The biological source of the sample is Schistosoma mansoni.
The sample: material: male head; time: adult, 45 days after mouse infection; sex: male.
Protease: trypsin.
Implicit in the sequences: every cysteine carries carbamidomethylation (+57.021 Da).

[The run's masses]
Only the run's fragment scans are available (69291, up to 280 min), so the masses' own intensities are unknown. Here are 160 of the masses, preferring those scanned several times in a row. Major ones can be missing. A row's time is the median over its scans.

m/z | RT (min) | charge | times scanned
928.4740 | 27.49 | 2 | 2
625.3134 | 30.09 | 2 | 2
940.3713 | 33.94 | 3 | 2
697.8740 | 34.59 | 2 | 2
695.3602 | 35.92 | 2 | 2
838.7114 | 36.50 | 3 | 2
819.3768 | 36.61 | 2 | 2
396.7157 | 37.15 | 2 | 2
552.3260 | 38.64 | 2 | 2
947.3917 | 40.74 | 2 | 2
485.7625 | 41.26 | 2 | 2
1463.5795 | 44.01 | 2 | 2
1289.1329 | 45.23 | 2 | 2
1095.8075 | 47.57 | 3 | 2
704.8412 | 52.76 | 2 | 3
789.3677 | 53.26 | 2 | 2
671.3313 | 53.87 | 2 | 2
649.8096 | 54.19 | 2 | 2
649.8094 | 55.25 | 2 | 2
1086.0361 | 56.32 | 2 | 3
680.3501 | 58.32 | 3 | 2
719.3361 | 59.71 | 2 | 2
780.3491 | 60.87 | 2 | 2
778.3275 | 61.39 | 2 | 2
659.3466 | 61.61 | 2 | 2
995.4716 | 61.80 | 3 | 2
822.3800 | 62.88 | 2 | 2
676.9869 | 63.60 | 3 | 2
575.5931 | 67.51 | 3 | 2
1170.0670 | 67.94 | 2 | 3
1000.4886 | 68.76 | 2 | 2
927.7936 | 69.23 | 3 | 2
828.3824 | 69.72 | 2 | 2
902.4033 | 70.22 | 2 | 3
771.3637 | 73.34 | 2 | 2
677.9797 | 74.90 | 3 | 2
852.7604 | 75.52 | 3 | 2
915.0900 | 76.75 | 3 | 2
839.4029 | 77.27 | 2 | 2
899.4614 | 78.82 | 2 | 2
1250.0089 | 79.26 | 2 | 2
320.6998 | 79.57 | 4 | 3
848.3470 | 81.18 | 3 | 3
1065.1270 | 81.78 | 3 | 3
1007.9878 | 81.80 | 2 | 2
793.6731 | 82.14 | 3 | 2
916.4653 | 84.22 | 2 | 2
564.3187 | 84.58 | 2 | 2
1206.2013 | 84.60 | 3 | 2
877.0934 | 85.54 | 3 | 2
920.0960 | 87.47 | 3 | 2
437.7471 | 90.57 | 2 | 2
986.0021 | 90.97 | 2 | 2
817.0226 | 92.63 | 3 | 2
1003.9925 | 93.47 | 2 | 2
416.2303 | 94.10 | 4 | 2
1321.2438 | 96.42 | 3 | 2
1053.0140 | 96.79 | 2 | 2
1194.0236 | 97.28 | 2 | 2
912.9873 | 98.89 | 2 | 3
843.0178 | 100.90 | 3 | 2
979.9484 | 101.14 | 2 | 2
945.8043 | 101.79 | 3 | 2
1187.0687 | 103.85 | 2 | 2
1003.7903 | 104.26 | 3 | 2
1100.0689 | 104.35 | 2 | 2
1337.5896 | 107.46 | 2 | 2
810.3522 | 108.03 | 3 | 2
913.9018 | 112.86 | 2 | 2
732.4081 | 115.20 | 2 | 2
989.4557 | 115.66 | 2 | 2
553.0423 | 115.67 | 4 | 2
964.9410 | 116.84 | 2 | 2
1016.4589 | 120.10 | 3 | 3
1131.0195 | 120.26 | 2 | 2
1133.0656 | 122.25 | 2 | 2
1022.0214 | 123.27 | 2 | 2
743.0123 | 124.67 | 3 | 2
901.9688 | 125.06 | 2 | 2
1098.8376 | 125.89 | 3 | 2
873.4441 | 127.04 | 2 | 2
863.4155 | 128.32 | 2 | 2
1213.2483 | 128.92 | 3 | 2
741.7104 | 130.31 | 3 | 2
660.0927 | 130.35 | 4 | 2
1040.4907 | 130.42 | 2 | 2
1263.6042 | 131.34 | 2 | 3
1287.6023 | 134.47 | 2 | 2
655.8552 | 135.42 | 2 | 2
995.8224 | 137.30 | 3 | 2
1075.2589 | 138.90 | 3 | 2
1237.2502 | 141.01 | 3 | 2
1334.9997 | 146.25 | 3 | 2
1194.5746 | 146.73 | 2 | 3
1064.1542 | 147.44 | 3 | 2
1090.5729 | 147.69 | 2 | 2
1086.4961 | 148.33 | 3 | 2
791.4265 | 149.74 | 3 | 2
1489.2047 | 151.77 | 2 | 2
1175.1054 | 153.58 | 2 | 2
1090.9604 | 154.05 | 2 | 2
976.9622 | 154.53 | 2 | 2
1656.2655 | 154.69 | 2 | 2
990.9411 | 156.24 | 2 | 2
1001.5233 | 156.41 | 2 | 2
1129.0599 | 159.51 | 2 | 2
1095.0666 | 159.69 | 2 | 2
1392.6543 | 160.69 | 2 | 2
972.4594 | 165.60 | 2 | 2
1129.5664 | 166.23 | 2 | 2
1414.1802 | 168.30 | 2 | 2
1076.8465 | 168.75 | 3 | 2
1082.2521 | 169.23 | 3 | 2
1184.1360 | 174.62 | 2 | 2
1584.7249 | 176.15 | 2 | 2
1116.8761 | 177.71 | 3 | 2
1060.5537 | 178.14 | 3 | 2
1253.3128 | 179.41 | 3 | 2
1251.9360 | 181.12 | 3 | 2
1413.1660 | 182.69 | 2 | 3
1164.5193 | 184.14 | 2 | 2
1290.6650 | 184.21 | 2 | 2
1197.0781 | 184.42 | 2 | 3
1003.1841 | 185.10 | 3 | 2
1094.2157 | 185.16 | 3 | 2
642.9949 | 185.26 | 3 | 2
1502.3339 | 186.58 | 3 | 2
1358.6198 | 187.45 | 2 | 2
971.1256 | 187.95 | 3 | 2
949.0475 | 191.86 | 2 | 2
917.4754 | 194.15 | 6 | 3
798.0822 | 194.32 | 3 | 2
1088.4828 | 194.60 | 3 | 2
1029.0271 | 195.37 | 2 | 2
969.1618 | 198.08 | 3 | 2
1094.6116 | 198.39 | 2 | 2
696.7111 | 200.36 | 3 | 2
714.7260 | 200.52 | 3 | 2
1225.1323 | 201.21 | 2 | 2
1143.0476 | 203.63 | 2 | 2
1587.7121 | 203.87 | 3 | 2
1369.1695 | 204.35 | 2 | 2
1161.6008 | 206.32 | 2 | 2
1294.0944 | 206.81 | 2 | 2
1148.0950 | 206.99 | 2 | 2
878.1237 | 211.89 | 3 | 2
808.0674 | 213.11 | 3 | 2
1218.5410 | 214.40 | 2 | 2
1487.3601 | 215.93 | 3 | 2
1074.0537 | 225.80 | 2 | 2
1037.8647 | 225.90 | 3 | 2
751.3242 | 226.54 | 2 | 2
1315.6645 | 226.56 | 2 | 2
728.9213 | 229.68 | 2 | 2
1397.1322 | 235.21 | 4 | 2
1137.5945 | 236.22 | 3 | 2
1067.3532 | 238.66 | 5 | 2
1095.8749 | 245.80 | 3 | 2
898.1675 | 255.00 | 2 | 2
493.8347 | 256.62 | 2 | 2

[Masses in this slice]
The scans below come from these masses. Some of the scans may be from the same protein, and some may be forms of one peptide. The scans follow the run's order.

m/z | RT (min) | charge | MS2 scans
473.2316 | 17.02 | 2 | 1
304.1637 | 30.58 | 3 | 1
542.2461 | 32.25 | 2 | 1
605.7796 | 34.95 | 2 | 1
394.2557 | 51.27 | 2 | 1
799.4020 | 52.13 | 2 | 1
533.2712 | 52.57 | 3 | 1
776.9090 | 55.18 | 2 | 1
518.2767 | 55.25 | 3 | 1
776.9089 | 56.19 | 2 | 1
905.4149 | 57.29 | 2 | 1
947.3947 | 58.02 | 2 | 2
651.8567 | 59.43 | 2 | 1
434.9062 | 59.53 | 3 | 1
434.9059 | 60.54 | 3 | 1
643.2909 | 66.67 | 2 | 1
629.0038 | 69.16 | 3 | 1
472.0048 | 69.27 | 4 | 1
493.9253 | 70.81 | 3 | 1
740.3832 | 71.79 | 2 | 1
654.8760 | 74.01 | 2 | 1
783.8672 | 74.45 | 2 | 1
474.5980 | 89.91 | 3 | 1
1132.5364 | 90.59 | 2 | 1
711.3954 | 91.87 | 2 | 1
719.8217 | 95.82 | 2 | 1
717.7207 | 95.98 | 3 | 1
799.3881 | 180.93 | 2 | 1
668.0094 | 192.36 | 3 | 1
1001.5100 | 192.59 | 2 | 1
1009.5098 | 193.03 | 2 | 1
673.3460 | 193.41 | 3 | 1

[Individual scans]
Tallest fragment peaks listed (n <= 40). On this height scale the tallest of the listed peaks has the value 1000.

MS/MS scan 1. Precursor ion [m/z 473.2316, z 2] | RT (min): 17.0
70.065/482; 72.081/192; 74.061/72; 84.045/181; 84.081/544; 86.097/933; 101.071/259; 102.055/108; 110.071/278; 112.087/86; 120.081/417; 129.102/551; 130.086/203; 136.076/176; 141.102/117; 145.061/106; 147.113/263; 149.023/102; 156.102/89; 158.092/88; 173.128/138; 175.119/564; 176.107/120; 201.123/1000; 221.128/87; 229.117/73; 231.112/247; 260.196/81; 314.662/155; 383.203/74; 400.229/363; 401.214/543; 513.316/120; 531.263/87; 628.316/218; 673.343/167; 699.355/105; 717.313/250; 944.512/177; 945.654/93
Matched peaks:
86.10: L/I immonium
175.12: y1
70.07: P immonium
400.23: y4
101.07: Q immonium
84.05: Q-NH3 immonium
673.34: y6
513.32: y5
145.06: b2
158.09: y1-NH3
112.09: R-NH3 immonium
383.20: y4-NH3
Possible sequences:
1. SGQCLPAGR [near certain]

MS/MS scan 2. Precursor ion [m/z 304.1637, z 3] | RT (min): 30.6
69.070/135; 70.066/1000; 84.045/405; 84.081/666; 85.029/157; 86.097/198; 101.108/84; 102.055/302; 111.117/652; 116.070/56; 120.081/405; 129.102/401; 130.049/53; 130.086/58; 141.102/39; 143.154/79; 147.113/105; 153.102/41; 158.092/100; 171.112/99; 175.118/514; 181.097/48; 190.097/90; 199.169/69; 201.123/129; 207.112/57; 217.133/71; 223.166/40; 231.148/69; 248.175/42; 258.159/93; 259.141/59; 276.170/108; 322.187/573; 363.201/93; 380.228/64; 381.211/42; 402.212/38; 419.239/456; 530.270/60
Matched peaks:
70.07: P immonium
84.08: K-NH3 immonium
322.19: y2
175.12: y1
419.24: y3
120.08: F immonium
84.05: E-H2O immonium
102.06: E immonium
276.17: b2
158.09: y1-NH3
258.16: b2-H2O
363.20: b3
101.11: a1
530.27: y4-H2O
259.14: b2-NH3
248.18: a2
402.21: y3-NH3
Possible sequences:
1. KFSEPFR [near certain]

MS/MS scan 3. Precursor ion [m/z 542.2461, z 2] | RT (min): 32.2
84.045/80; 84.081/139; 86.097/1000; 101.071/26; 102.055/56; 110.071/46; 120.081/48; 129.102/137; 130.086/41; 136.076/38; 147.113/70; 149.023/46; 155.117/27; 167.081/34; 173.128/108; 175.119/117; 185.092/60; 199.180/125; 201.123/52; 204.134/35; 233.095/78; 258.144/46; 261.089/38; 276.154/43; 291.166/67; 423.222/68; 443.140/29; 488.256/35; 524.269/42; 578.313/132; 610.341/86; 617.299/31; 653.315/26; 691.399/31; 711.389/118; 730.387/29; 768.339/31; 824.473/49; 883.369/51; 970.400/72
Matched peaks:
86.10: L/I immonium
84.08: K-NH3 immonium
129.10: y1-H2O
173.13: a2
84.05: E-H2O immonium
970.40: y8
147.11: y1
423.22: y3
102.06: E immonium
201.12: b2
883.37: y7
120.08: F immonium
258.14: y2-H2O
276.15: y2
524.27: y4
130.09: y1-NH3
768.34: y6
653.32: y5
Possible sequences:
1. LSDDETFEK [near certain]

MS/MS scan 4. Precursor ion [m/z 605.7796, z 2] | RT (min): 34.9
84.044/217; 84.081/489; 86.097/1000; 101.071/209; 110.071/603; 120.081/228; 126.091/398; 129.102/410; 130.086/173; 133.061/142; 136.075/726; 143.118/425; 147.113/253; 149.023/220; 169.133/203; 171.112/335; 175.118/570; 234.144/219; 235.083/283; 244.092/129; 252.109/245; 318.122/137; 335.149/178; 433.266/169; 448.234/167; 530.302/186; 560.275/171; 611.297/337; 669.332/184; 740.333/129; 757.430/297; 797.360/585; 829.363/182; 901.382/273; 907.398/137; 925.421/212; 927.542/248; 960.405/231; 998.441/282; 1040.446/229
Matched peaks:
86.10: L/I immonium
136.08: Y immonium
797.36: y6
175.12: y1
143.12: a2
611.30: y4
171.11: b2
1040.45: y8
84.04: E-H2O immonium
925.42: y7
101.07: Q immonium
335.15: y2
448.23: y3
318.12: y2-NH3
740.33: y5
244.09: int DQ
Possible sequences:
1. VADQGEYICR [near certain]

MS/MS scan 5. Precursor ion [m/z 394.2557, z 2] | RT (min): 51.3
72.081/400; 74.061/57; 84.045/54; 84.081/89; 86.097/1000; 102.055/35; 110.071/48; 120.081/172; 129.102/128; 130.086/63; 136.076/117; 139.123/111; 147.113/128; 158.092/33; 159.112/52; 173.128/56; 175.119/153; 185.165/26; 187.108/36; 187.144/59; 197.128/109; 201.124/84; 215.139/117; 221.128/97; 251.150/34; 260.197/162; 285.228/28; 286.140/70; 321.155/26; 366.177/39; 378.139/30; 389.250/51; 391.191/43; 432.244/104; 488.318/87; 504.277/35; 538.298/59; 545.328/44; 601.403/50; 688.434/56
Matched peaks:
86.10: L/I immonium
72.08: V immonium
175.12: y1
215.14: int TI
197.13: int TI-H2O
488.32: y4
201.12: int SI
187.14: int TI-CO
74.06: T immonium
173.13: int SI-CO
688.43: y6
159.11: a2
389.25: y3
601.40: y5
187.11: b2
158.09: y1-NH3
Possible sequences:
1. VSIVTIR [near certain]

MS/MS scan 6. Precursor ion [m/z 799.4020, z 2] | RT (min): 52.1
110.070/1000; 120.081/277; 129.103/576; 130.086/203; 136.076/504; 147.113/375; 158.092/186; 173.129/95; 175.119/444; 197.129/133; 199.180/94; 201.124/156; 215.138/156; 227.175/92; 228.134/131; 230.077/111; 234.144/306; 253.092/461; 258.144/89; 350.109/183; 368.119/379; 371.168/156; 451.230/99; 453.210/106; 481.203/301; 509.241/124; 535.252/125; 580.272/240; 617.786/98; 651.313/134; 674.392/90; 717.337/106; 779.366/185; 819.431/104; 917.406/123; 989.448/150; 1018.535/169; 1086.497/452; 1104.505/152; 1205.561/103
Matched peaks:
110.07: H immonium
129.10: y1-H2O
253.09: b2
1086.50: b10-H2O
368.12: b3
147.11: y1
234.14: y2
481.20: b4
120.08: F immonium
580.27: b5
130.09: y1-NH3
779.37: b7
350.11: b3-H2O
1018.54: y9
201.12: int IS
1104.51: b10
651.31: b6
509.24: b9 2+
453.21: a4
717.34: b13-H2O 2+
819.43: y7
173.13: int IS-CO
Possible sequences:
1. HDDLVAQHTSFISK [near certain]

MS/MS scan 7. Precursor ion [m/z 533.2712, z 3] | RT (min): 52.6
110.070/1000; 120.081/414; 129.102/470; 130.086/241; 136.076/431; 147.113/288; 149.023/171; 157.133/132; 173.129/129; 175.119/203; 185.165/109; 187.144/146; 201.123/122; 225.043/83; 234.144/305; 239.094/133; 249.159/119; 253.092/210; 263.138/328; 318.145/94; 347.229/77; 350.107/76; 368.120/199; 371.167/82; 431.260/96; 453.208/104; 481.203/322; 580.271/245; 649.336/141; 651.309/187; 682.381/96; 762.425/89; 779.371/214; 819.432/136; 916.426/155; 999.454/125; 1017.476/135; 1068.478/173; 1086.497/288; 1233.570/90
Same neutral mass as scan 6, in a different charge state and at about the same time. The peaks in common include scan 6's b3, b4, b5, b6, b7, y1, y2 and y7.
Matched peaks:
110.07: H immonium
129.10: y1-H2O
120.08: F immonium
481.20: b4
234.14: y2
147.11: y1
1086.50: b10-H2O
580.27: b5
130.09: y1-NH3
779.37: b7
253.09: b2
368.12: b3
651.31: b6
916.43: b8
819.43: y7
1017.48: b9
173.13: int IS-CO
999.45: b9-H2O
201.12: int IS
453.21: a4
682.38: y6
1233.57: b11-H2O
347.23: y3
350.11: b3-H2O
Possible sequences:
1. HDDLVAQHTSFISK [near certain]

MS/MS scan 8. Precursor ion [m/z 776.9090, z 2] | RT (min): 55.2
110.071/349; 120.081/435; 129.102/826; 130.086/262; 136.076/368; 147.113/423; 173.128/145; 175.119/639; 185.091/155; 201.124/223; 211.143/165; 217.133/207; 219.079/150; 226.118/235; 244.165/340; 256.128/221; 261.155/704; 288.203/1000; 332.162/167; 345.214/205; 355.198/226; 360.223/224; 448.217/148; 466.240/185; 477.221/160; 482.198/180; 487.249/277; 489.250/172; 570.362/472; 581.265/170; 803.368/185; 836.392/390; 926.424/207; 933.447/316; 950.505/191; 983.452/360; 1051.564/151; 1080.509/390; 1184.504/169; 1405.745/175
Matched peaks:
129.10: y1-H2O
261.16: y2
570.36: y5
120.08: F immonium
147.11: y1
1080.51: b10
983.45: b9
110.07: H immonium
130.09: y1-NH3
355.20: int PSAV
360.22: y3
201.12: int VT
256.13: int PSA
217.13: a2
950.51: y8
482.20: int THNE
1405.75: y13
332.16: b3
211.14: int PL
185.09: int PS
1051.56: y9
173.13: int VT-CO
Possible sequences:
1. FPSAVTHNEPLVNK [near certain]

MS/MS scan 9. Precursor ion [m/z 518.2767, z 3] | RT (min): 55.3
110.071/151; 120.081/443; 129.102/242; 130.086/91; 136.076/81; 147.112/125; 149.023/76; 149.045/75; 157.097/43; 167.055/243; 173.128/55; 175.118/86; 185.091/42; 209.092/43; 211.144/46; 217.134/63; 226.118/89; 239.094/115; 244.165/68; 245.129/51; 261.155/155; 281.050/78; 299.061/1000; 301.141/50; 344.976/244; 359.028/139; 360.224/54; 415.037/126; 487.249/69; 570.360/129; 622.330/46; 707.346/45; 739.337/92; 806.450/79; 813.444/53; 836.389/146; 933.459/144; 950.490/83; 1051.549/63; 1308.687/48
Same neutral mass as scan 8, at another charge and at about the same time. The peaks in common include scan 8's y1, y2, y3, y5 and y9.
Matched peaks:
120.08: F immonium
129.10: y1-H2O
261.16: y2
110.07: H immonium
570.36: y5
147.11: y1
130.09: y1-NH3
1051.55: y9
217.13: a2
360.22: y3
813.44: y7
245.13: b2
1308.69: y12
Possible sequences:
1. FPSAVTHNEPLVNK [near certain]

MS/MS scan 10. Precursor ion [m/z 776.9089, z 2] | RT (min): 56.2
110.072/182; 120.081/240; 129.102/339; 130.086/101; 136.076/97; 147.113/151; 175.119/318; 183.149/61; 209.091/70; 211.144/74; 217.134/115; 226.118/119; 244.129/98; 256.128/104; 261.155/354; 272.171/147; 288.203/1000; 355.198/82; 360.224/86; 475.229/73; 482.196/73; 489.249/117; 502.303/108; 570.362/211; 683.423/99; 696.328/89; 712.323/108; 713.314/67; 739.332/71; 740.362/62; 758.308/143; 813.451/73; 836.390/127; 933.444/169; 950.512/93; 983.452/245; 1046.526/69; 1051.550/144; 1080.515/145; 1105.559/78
The same precursor as scan 8. Recurring here: that scan's b9, b10, y1, y2, y3, y5, y8 and y9.
Matched peaks:
261.16: y2
129.10: y1-H2O
983.45: b9
120.08: F immonium
570.36: y5
110.07: H immonium
147.11: y1
1080.52: b10
1051.55: y9
836.39: b8-H2O
217.13: a2
256.13: int PSA
130.09: y1-NH3
244.13: y2-NH3
950.51: y8
360.22: y3
355.20: int PSAV
482.20: int THNE
813.45: y7
740.36: b7
Possible sequences:
1. FPSAVTHNEPLVNK [near certain]

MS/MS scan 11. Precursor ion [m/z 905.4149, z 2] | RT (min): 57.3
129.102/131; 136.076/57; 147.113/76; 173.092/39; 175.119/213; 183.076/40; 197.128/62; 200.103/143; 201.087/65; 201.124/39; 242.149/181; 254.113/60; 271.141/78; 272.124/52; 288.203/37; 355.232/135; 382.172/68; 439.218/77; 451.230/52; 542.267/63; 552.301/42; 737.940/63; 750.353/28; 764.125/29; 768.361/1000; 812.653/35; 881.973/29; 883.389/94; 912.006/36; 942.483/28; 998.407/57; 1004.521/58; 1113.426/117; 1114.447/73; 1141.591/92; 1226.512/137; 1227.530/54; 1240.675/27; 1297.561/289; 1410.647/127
Matched peaks:
768.36: y6
1297.56: y11
175.12: y1
242.15: int QL
200.10: int AQ
1410.65: y12
883.39: y7
271.14: int AAQ
382.17: b4-H2O
201.09: b2
542.27: y4
254.11: b3-H2O
998.41: y8
272.12: b3
183.08: b2-H2O
173.09: a2
750.35: y6-H2O
Possible sequences:
1. EAAQLALDDDPETHER [near certain]

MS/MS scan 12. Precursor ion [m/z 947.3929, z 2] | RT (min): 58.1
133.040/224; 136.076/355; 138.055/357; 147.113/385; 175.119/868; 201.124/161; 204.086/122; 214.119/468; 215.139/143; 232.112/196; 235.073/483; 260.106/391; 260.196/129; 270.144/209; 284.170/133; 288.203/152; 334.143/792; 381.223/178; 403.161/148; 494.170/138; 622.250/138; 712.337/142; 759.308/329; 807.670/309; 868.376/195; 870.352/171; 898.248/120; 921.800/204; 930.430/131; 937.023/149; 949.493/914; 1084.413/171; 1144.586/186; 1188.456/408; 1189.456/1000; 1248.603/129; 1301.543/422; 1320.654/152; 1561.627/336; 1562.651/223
Matched peaks:
334.14: b3
235.07: b2
1301.54: y11
1188.46: y10
147.11: y1
759.31: y6
270.14: b3-CH4SO
201.12: y2-NH3
622.25: y5
494.17: b4
Possible sequences:
1. M[+15.9949]SVCVLGDEQHCDEAK [near certain]

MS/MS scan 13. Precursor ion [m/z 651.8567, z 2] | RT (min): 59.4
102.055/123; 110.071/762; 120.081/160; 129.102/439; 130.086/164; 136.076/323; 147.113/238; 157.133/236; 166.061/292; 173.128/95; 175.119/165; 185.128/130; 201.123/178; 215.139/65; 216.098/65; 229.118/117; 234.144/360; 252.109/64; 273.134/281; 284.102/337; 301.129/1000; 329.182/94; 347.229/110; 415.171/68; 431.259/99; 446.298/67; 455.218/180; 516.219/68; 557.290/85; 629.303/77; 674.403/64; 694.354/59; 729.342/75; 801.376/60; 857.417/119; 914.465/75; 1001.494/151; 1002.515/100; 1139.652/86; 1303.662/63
Matched peaks:
301.13: b2
110.07: H immonium
129.10: y1-H2O
234.14: y2
136.08: Y immonium
273.13: a2
147.11: y1
201.12: int IS
130.09: y1-NH3
102.06: E immonium
857.42: b7
229.12: int VE
347.23: y3
173.13: int IS-CO
329.18: int NTI
629.30: b5
516.22: b4
415.17: b3
446.30: y4
215.14: int TI
216.10: int NT
674.40: y6
252.11: int HN
Possible sequences:
1. YHNTIVEVISK [near certain]

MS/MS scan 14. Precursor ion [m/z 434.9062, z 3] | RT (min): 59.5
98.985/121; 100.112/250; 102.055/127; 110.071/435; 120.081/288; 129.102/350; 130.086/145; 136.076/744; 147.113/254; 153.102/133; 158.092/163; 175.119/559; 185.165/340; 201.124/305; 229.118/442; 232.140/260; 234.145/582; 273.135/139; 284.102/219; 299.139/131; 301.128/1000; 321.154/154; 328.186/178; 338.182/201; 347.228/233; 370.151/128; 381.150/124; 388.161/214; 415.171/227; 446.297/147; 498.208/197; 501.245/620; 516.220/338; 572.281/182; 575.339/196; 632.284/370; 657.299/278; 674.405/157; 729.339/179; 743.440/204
Same neutral mass as scan 13, at another charge and at about the same time. Recurring here: scan 13's b2, b3, b4, y1, y2, y3, y4 and y6.
Matched peaks:
301.13: b2
136.08: Y immonium
234.15: y2
229.12: int VE
110.07: H immonium
129.10: y1-H2O
516.22: b4
201.12: int IS
147.11: y1
347.23: y3
415.17: b3
498.21: b4-H2O
575.34: y5
328.19: int VEV
674.41: y6
446.30: y4
130.09: y1-NH3
273.14: a2
102.06: E immonium
Possible sequences:
1. YHNTIVEVISK [near certain]
Apparently also in the isolation window: YHSLAPMYYR, 3+, precursor 434.21. Ions: y1 175.12, y2 338.18, b3 388.16, b4 501.25, b5 572.28, y4 632.28, y5 729.34

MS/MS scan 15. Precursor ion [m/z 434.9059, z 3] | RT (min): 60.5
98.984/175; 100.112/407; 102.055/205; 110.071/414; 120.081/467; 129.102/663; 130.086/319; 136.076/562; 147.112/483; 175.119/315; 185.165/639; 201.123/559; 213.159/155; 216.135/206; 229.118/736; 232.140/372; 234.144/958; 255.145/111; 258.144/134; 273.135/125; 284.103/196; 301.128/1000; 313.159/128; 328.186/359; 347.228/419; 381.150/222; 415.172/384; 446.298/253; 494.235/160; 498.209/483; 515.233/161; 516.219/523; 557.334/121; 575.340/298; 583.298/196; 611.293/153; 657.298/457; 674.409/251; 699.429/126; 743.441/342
Same precursor as scan 14. The peaks in common include that scan's b3, b4, y1, y2, y3, y4, y5 and y6.
Matched peaks:
301.13: b2
234.14: y2
229.12: int VE
129.10: y1-H2O
185.17: int IV-CO
136.08: Y immonium
201.12: int IS
516.22: b4
147.11: y1
498.21: b4-H2O
347.23: y3
110.07: H immonium
415.17: b3
328.19: int VEV
130.09: y1-NH3
575.34: y5
446.30: y4
674.41: y6
216.14: y2-H2O
102.06: E immonium
213.16: int IV
611.29: b5-H2O
273.14: a2
557.33: y5-H2O
Possible sequences:
1. YHNTIVEVISK [near certain]

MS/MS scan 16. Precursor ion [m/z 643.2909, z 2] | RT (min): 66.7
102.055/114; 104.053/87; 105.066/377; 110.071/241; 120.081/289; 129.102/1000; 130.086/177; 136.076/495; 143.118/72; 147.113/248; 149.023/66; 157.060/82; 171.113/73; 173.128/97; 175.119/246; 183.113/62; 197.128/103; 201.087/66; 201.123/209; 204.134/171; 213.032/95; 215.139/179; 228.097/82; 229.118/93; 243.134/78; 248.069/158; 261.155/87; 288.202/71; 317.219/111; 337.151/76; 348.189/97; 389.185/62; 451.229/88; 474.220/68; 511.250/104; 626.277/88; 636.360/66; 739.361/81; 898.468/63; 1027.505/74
Matched peaks:
129.10: y1-H2O
136.08: Y immonium
147.11: y1
130.09: y1-NH3
248.07: b2
511.25: y4
348.19: y3
626.28: y5
261.16: y2
739.36: y6
Possible sequences:
1. SCADILDYSNK [near certain]
Apparently also in the isolation window: MKEFAEAYLGK, 2+, precursor 643.83. Ions: y2 204.13, y3 317.22, b3 389.19, y8 898.47, y9 1027.51

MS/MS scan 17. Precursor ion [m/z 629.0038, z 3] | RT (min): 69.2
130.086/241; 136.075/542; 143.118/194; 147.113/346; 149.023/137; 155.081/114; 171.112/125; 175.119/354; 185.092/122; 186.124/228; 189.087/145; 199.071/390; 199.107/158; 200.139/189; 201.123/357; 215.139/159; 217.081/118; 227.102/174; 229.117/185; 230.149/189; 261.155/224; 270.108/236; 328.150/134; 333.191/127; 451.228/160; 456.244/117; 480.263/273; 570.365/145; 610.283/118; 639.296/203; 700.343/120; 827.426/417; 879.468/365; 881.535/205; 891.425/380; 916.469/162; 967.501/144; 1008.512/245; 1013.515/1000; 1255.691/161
Compared with scan 9, this peptide measures about 332.18 Da heavier. Recurring here: scan 9's y1, y2 and y5.
Matched peaks:
147.11: y1
480.26: b4
130.09: y1-NH3
261.16: y2
570.37: y5
333.19: b3
Possible sequences:
1. FGKFPSAVTHNEPLVNK [very likely]

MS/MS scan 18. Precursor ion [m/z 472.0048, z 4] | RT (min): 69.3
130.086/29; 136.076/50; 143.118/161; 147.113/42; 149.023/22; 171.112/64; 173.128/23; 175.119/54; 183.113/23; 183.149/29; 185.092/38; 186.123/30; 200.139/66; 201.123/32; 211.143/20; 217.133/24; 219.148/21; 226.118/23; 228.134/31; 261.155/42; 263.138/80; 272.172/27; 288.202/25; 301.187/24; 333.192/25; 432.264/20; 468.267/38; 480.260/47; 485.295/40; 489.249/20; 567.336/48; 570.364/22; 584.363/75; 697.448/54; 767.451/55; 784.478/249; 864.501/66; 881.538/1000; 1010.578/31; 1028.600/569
The same neutral mass as scan 17, at another charge and at about the same time. Shared peaks include scan 17's b3, b4, y1, y2 and y5.
Matched peaks:
480.26: b4
147.11: y1
261.16: y2
130.09: y1-NH3
333.19: b3
570.36: y5
Possible sequences:
1. FGKFPSAVTHNEPLVNK [very likely]

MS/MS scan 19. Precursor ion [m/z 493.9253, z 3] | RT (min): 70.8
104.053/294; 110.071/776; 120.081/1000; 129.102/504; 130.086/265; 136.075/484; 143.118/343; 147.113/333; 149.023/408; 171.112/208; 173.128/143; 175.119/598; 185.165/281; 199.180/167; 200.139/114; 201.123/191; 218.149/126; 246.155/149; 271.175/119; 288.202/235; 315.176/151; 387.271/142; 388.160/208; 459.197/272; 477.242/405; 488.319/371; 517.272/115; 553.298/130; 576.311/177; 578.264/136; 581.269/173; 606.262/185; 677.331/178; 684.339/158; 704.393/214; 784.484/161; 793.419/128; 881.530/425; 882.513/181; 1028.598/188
Matched peaks:
120.08: F immonium
110.07: H immonium
175.12: y1
136.08: Y immonium
488.32: y4
143.12: int VA-CO
459.20: b4
288.20: y2
704.39: y6
388.16: b3
171.11: int VA
201.12: int TV
606.26: b5
173.13: int TV-CO
387.27: y3
271.18: y2-NH3
Possible sequences:
1. SYHAFVASETVIR [near certain]

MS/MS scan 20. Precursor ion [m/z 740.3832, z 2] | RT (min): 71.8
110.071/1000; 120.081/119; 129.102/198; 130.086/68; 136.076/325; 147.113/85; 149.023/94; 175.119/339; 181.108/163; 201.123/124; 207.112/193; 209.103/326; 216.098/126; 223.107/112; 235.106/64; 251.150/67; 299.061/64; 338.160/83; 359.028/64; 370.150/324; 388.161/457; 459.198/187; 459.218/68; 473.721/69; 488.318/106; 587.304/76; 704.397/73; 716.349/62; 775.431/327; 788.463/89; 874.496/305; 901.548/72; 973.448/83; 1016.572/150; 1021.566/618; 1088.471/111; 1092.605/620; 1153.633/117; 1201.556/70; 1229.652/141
The same neutral mass as scan 19, in a different charge state. Recurring here: that scan's b3, b4, y1, y4 and y6.
Matched peaks:
110.07: H immonium
1092.61: y10
1021.57: y9
388.16: b3
175.12: y1
775.43: y7
209.10: int HA
136.08: Y immonium
370.15: b3-H2O
874.50: y8
459.20: b4
181.11: int HA-CO
1229.65: y11
201.12: int TV
120.08: F immonium
223.11: a2
488.32: y4
704.40: y6
Possible sequences:
1. SYHAFVASETVIR [near certain]

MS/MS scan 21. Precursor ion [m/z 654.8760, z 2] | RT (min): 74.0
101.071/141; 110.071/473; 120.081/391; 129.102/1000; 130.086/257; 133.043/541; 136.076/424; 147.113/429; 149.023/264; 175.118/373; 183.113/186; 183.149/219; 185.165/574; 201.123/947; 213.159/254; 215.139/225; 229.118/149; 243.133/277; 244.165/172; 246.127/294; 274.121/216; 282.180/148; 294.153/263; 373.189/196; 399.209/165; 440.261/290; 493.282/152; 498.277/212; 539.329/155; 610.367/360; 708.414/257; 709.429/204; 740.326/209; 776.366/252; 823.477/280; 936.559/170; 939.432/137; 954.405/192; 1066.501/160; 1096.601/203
Matched peaks:
129.10: y1-H2O
185.17: a2
133.04: C(cam) immonium
110.07: H immonium
147.11: y1
610.37: y6
440.26: y4
823.48: y8
130.09: y1-NH3
213.16: b2
709.43: y7
1096.60: y10
373.19: b3
936.56: y9
539.33: y5
Possible sequences:
1. VLCLNVAVGHVK [near certain]

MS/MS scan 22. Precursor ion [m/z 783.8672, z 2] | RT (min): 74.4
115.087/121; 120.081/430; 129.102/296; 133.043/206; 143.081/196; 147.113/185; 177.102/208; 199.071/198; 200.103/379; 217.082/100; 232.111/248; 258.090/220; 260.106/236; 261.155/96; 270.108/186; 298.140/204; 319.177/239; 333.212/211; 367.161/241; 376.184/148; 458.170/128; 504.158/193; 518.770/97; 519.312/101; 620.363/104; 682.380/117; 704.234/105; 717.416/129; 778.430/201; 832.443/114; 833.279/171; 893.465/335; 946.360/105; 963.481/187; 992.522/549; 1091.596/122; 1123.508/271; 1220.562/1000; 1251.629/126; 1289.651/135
Matched peaks:
1220.56: y10
120.08: F immonium
200.10: b3
129.10: y1-H2O
1123.51: y9
133.04: C(cam) immonium
143.08: b2
504.16: int PCMD
963.48: y8
147.11: y1
717.42: y6
115.09: a2
832.44: y7
704.23: int PCMDAE
Possible sequences:
1. AAGFPCMDAEELKK [near certain]
Apparently also in the isolation window: ESVCVVDSATSVSVK, 2+, precursor 783.89. Ions: b2 217.08, y3 333.21, y5 519.31, y6 620.36, y8 778.43, y10 992.52, y11 1091.60, y12 1251.63

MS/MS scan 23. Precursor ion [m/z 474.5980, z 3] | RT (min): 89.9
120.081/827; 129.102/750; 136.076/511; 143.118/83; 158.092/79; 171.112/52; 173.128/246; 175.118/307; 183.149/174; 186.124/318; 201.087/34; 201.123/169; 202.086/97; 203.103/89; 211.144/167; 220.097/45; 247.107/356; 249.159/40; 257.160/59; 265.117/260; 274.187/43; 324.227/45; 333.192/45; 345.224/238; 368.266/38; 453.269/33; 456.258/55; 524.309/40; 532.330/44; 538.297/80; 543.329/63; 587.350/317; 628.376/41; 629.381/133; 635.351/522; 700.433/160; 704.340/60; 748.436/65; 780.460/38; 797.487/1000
Matched peaks:
797.49: y7
120.08: F immonium
136.08: Y immonium
186.12: int GK
587.35: y5
175.12: y1
265.12: a2
345.22: y3
183.15: int PL-CO
211.14: int PL
700.43: y6
143.12: int AV-CO
158.09: y1-NH3
704.34: b6-H2O
257.16: y2-NH3
456.26: y4-H2O
171.11: int AV
333.19: int FGK
324.23: int PLI
274.19: y2
524.31: int PLIEA
780.46: y7-NH3
201.09: int EA
453.27: int PLIE
Possible sequences:
1. EYFGKPLIEAVR [near certain]

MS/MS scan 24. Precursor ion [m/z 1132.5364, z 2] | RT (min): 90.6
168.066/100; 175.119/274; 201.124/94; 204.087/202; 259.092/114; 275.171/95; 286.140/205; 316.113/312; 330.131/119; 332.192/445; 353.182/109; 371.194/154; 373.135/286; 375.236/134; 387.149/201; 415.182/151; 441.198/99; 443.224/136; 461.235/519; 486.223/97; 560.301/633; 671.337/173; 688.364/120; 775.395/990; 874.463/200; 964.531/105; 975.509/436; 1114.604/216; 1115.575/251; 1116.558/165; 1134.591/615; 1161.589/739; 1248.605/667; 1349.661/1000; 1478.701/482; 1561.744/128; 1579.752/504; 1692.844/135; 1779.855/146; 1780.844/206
Matched peaks:
175.12: y1
1780.84: b15 M+1
1779.86: b15
1692.84: b14
Possible sequences:
1. ITCLRCEVGM[+15.9949]NTLKSM[+15.9949]YR [toss-up]
Apparently also in the isolation window: VGEEASLTETSGETVSQVEGGAK, 2+, precursor 1133.04. Ions: y3 275.17, b3 286.14, y4 332.19, b4 415.18, y5 461.24, b5 486.22, y6 560.30, y7 688.36, y8 775.40, y9 874.46, y10 975.51, y13 1248.61, y14 1349.66, y15 1478.70, y16 1579.75

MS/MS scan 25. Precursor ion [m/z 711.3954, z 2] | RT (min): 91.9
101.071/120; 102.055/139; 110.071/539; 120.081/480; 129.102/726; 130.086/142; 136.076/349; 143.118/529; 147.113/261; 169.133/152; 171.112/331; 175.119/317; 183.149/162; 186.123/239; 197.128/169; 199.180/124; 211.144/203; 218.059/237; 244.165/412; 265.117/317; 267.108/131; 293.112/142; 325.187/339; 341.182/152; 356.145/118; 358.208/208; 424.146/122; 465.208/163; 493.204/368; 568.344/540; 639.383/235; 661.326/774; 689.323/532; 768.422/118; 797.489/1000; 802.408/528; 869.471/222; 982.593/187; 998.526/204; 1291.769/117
Matched peaks:
797.49: y7
120.08: F immonium
136.08: Y immonium
175.12: y1
265.12: a2
982.59: y9
293.11: b2
102.06: a1
Possible sequences:
1. EYFGKPLIEAVR [very likely]

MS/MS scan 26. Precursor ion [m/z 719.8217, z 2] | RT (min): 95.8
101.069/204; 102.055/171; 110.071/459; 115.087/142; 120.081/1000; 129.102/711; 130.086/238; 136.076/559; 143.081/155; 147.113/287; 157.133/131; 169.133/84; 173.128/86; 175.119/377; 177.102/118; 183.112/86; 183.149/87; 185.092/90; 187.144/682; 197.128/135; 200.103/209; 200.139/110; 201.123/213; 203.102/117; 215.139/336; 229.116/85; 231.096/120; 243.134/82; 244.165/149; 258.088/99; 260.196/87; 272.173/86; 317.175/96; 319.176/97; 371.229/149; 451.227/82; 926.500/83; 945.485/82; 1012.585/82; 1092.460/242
Compared with scan 22, the neutral mass is about 128.09 Da lighter. The peaks in common include that scan's b2, b3 and y1. Shifted by that mass: scan 22's y10 to 1092.46 (y9 here).
Matched peaks:
120.08: F immonium
129.10: y1-H2O
147.11: y1
1092.46: y9
130.09: y1-NH3
200.10: b3
102.06: E immonium
143.08: b2
371.23: y3-H2O
115.09: a2
260.20: y2
Possible sequences:
1. AAGFPCMDAEELK [very likely]

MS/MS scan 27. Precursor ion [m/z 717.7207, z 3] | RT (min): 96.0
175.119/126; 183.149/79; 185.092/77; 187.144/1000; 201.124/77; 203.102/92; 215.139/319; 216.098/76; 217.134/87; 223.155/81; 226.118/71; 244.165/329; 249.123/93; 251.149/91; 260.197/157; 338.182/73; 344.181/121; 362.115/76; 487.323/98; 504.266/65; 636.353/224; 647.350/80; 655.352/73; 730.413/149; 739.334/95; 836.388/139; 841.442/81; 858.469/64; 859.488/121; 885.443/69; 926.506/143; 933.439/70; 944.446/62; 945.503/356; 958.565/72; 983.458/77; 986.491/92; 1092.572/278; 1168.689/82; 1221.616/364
Against scan 9, the neutral mass is about 598.33 Da heavier. Shifted by that mass: that scan's y2 to 859.49 (y7 here), y3 to 958.57 (y8 here), y5 to 1168.69 (y10 here).
Matched peaks:
945.50: y17-NH3 2+
260.20: y2
859.49: y7
217.13: a2
1168.69: y10
983.46: b9
958.57: y8
504.27: y4
Possible sequences:
1. FPSAVTHNEPLVNKIDEIK [very likely]

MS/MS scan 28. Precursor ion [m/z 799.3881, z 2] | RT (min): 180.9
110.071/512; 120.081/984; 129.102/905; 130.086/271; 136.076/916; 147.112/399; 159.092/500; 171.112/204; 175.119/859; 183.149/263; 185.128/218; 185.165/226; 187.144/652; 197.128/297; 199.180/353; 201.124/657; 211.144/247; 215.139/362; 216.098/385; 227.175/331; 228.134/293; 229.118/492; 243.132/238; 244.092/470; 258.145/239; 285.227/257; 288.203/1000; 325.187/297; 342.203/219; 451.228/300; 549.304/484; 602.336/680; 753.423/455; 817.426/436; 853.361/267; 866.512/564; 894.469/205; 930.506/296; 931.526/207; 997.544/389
Matched peaks:
288.20: y2
175.12: y1
258.15: b3
Possible sequences:
1. SGLNTM[+15.9949]IM[+15.9949]ALMDLR [long shot]
2. SGLNTM[+15.9949]IMALM[+15.9949]DLR [long shot]
3. SGLNTMIM[+15.9949]ALM[+15.9949]DLR [long shot]

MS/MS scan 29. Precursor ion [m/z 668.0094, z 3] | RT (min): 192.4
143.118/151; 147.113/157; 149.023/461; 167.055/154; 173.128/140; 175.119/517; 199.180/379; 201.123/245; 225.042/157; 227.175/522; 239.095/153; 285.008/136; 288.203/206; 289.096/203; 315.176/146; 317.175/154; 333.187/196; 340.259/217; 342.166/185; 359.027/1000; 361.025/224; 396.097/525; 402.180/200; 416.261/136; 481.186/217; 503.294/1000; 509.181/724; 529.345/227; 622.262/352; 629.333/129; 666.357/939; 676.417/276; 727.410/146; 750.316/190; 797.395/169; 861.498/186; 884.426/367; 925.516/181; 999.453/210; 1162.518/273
Matched peaks:
503.29: y5
666.36: y6
227.18: b2
175.12: y1
199.18: a2
884.43: y8
1162.52: y10
340.26: b3
999.45: y9
289.10: int CQ
402.18: int CQL
333.19: y3
797.40: y7
315.18: y3-H2O
727.41: b6
Possible sequences:
1. LLLVCQLYDSMYGLGTR [near certain]

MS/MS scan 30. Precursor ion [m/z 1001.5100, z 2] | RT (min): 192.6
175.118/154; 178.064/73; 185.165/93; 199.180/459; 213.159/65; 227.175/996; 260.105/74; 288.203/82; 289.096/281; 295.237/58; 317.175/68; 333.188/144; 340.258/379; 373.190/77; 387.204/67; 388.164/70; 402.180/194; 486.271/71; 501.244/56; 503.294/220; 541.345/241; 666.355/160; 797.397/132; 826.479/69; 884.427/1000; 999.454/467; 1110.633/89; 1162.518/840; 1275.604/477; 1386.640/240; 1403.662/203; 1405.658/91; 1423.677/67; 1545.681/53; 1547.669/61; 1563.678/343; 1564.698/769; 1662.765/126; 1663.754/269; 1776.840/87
Same neutral mass as scan 29, at another charge and at about the same time. Recurring here: that scan's y1, y3, y5, y6, y7, y8, y9 and y10.
Matched peaks:
884.43: y8
227.18: b2
1162.52: y10
1275.60: y11
999.45: y9
199.18: a2
340.26: b3
1563.68: y13
289.10: int CQ
1386.64: y12-NH3
503.29: y5
1403.66: y12
402.18: int CQL
666.36: y6
175.12: y1
333.19: y3
797.40: y7
1662.77: y14
185.17: int LV-CO
373.19: int LVC
260.11: int VC
486.27: y5-NH3
388.16: int VCQ
213.16: int LV
501.24: int LVCQ
1545.68: y13-H2O
Possible sequences:
1. LLLVCQLYDSMYGLGTR [near certain]

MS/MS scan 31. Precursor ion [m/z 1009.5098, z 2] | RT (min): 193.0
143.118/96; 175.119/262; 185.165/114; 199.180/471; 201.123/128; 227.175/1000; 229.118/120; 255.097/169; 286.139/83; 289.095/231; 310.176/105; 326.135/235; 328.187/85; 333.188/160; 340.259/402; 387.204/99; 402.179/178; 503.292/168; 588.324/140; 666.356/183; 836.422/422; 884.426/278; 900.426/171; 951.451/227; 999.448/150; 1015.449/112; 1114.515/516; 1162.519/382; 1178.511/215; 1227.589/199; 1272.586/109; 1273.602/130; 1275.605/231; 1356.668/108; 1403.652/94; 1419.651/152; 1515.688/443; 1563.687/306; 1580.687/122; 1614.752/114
Against scan 29, the neutral mass is about 16.00 Da heavier. The peaks in common include scan 29's b2, b3, y1, y3, y5 and y6. Moved by the same mass: that scan's y8 to 900.43, y9 to 1015.45, y10 to 1178.51.
Matched peaks:
227.18: b2
1114.52: y10-CH4SO
199.18: a2
1515.69: y13-CH4SO
836.42: y8-CH4SO
340.26: b3
175.12: y1
951.45: y9-CH4SO
1178.51: y10
666.36: y6
402.18: int CQL
900.43: y8
503.29: y5
333.19: y3
1419.65: y12
1614.75: y14-CH4SO
1015.45: y9
Possible sequences:
1. LLLVCQLYDSM[+15.9949]YGLGTR [near certain]

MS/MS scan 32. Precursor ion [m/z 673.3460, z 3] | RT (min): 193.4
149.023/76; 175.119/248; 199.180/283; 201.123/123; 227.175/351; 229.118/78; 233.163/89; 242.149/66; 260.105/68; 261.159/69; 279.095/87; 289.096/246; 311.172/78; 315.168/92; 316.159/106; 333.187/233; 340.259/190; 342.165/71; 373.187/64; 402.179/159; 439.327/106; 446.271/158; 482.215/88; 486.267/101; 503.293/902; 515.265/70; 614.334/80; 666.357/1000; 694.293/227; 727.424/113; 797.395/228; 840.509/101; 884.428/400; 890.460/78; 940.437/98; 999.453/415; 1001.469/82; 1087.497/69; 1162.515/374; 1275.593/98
Same neutral mass as scan 31, in a different charge state and at about the same time. The peaks in common include that scan's b2, b3, y1, y3, y5 and y6.
Matched peaks:
666.36: y6
503.29: y5
227.18: b2
199.18: a2
175.12: y1
289.10: int CQ
333.19: y3
340.26: b3
402.18: int CQL
446.27: y4
439.33: b4
316.16: y3-NH3
486.27: y5-NH3
279.10: int YD
260.11: int VC
242.15: int QL
373.19: int LVC
Possible sequences:
1. LLLVCQLYDSM[+15.9949]YGLGTR [very likely]

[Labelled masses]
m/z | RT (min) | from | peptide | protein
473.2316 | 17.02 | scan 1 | SGQCLPAGR | Low-density lipoprotein receptor (Ldl) (A0A3Q0KD55)
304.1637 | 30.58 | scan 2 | KFSEPFR | Annexin B2 (C3VEV0)
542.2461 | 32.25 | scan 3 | LSDDETFEK | Low-density lipoprotein receptor (Ldl) (A0A3Q0KD55)
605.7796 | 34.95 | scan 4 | VADQGEYICR | Low-density lipoprotein receptor (Ldl) (A0A3Q0KD55)
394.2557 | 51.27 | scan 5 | VSIVTIR | Low-density lipoprotein receptor (Ldl) (A0A3Q0KD55)
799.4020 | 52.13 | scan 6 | HDDLVAQHTSFISK | Low-density lipoprotein receptor (Ldl) (A0A3Q0KD55)
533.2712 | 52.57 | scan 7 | HDDLVAQHTSFISK | Low-density lipoprotein receptor (Ldl) (A0A3Q0KD55)
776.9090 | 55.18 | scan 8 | FPSAVTHNEPLVNK | Large ribosomal subunit protein uL1 (G4VJT2)
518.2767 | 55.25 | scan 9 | FPSAVTHNEPLVNK | Large ribosomal subunit protein uL1 (G4VJT2)
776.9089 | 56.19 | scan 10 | FPSAVTHNEPLVNK | Large ribosomal subunit protein uL1 (G4VJT2)
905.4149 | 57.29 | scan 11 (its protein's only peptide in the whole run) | EAAQLALDDDPETHER | Putative atp-dependent transporter (G4VB63) (rests on one peptide)
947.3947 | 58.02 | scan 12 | M[+15.9949]SVCVLGDEQHCDEAK | Large ribosomal subunit protein uL1 (G4VJT2)
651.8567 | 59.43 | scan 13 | YHNTIVEVISK | Annexin B2 (C3VEV0)
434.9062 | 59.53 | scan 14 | YHNTIVEVISK | Annexin B2 (C3VEV0)
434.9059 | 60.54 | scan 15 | YHNTIVEVISK | Annexin B2 (C3VEV0)
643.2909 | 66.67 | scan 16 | SCADILDYSNK | Large ribosomal subunit protein uL1 (G4VJT2)
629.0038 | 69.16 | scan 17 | FGKFPSAVTHNEPLVNK | Large ribosomal subunit protein uL1 (G4VJT2)
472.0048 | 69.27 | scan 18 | FGKFPSAVTHNEPLVNK | Large ribosomal subunit protein uL1 (G4VJT2)
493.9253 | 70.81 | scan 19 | SYHAFVASETVIR | Large ribosomal subunit protein uL1 (G4VJT2)
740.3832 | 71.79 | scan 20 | SYHAFVASETVIR | Large ribosomal subunit protein uL1 (G4VJT2)
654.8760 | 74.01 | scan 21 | VLCLNVAVGHVK | Large ribosomal subunit protein uL1 (G4VJT2)
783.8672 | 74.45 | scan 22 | AAGFPCMDAEELKK | Large ribosomal subunit protein uL1 (G4VJT2)
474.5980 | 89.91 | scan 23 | EYFGKPLIEAVR | Annexin B2 (C3VEV0)
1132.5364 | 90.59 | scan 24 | ITCLRCEVGM[+15.9949]NTLKSM[+15.9949]YR (uncertain) | Annexin B2 (C3VEV0), if the peptide is right
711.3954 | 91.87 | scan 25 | EYFGKPLIEAVR | Annexin B2 (C3VEV0)
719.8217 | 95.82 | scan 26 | AAGFPCMDAEELK | Large ribosomal subunit protein uL1 (G4VJT2)
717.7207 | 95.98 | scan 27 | FPSAVTHNEPLVNKIDEIK | Large ribosomal subunit protein uL1 (G4VJT2)
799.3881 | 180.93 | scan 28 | SGLNTM[+15.9949]IM[+15.9949]ALMDLR (only a guess) | Annexin B2 (C3VEV0), if the peptide is right
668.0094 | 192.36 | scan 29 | LLLVCQLYDSMYGLGTR | Annexin B2 (C3VEV0)
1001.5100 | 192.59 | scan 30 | LLLVCQLYDSMYGLGTR | Annexin B2 (C3VEV0)
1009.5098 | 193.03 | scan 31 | LLLVCQLYDSM[+15.9949]YGLGTR | Annexin B2 (C3VEV0)
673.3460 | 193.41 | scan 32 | LLLVCQLYDSM[+15.9949]YGLGTR | Annexin B2 (C3VEV0)

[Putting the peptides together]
- Scans 1, 3, 4, 5, 6 and 7: 5 peptides of Low-density lipoprotein receptor (Ldl) (A0A3Q0KD55). These scans cover residues 221-229, 499-505, 594-607, 612-621 and 744-752 of its 964 residues.
- Scans 2, 13, 14, 15, 23, 25, 29, 30, 31 and 32: 4 peptides of Annexin B2 (C3VEV0). These scans cover residues 239-256, 271-287 and 312-323 of its 340 residues. Scans 24 and 28 may belong here too.
- Scans 8, 9, 10, 12, 16, 17, 18, 19, 20, 21, 22, 26 and 27: 9 peptides of Large ribosomal subunit protein uL1 (G4VJT2). These scans cover residues 12-22, 63-92, 106-118, 131-152 and 162-173 of its 217 residues.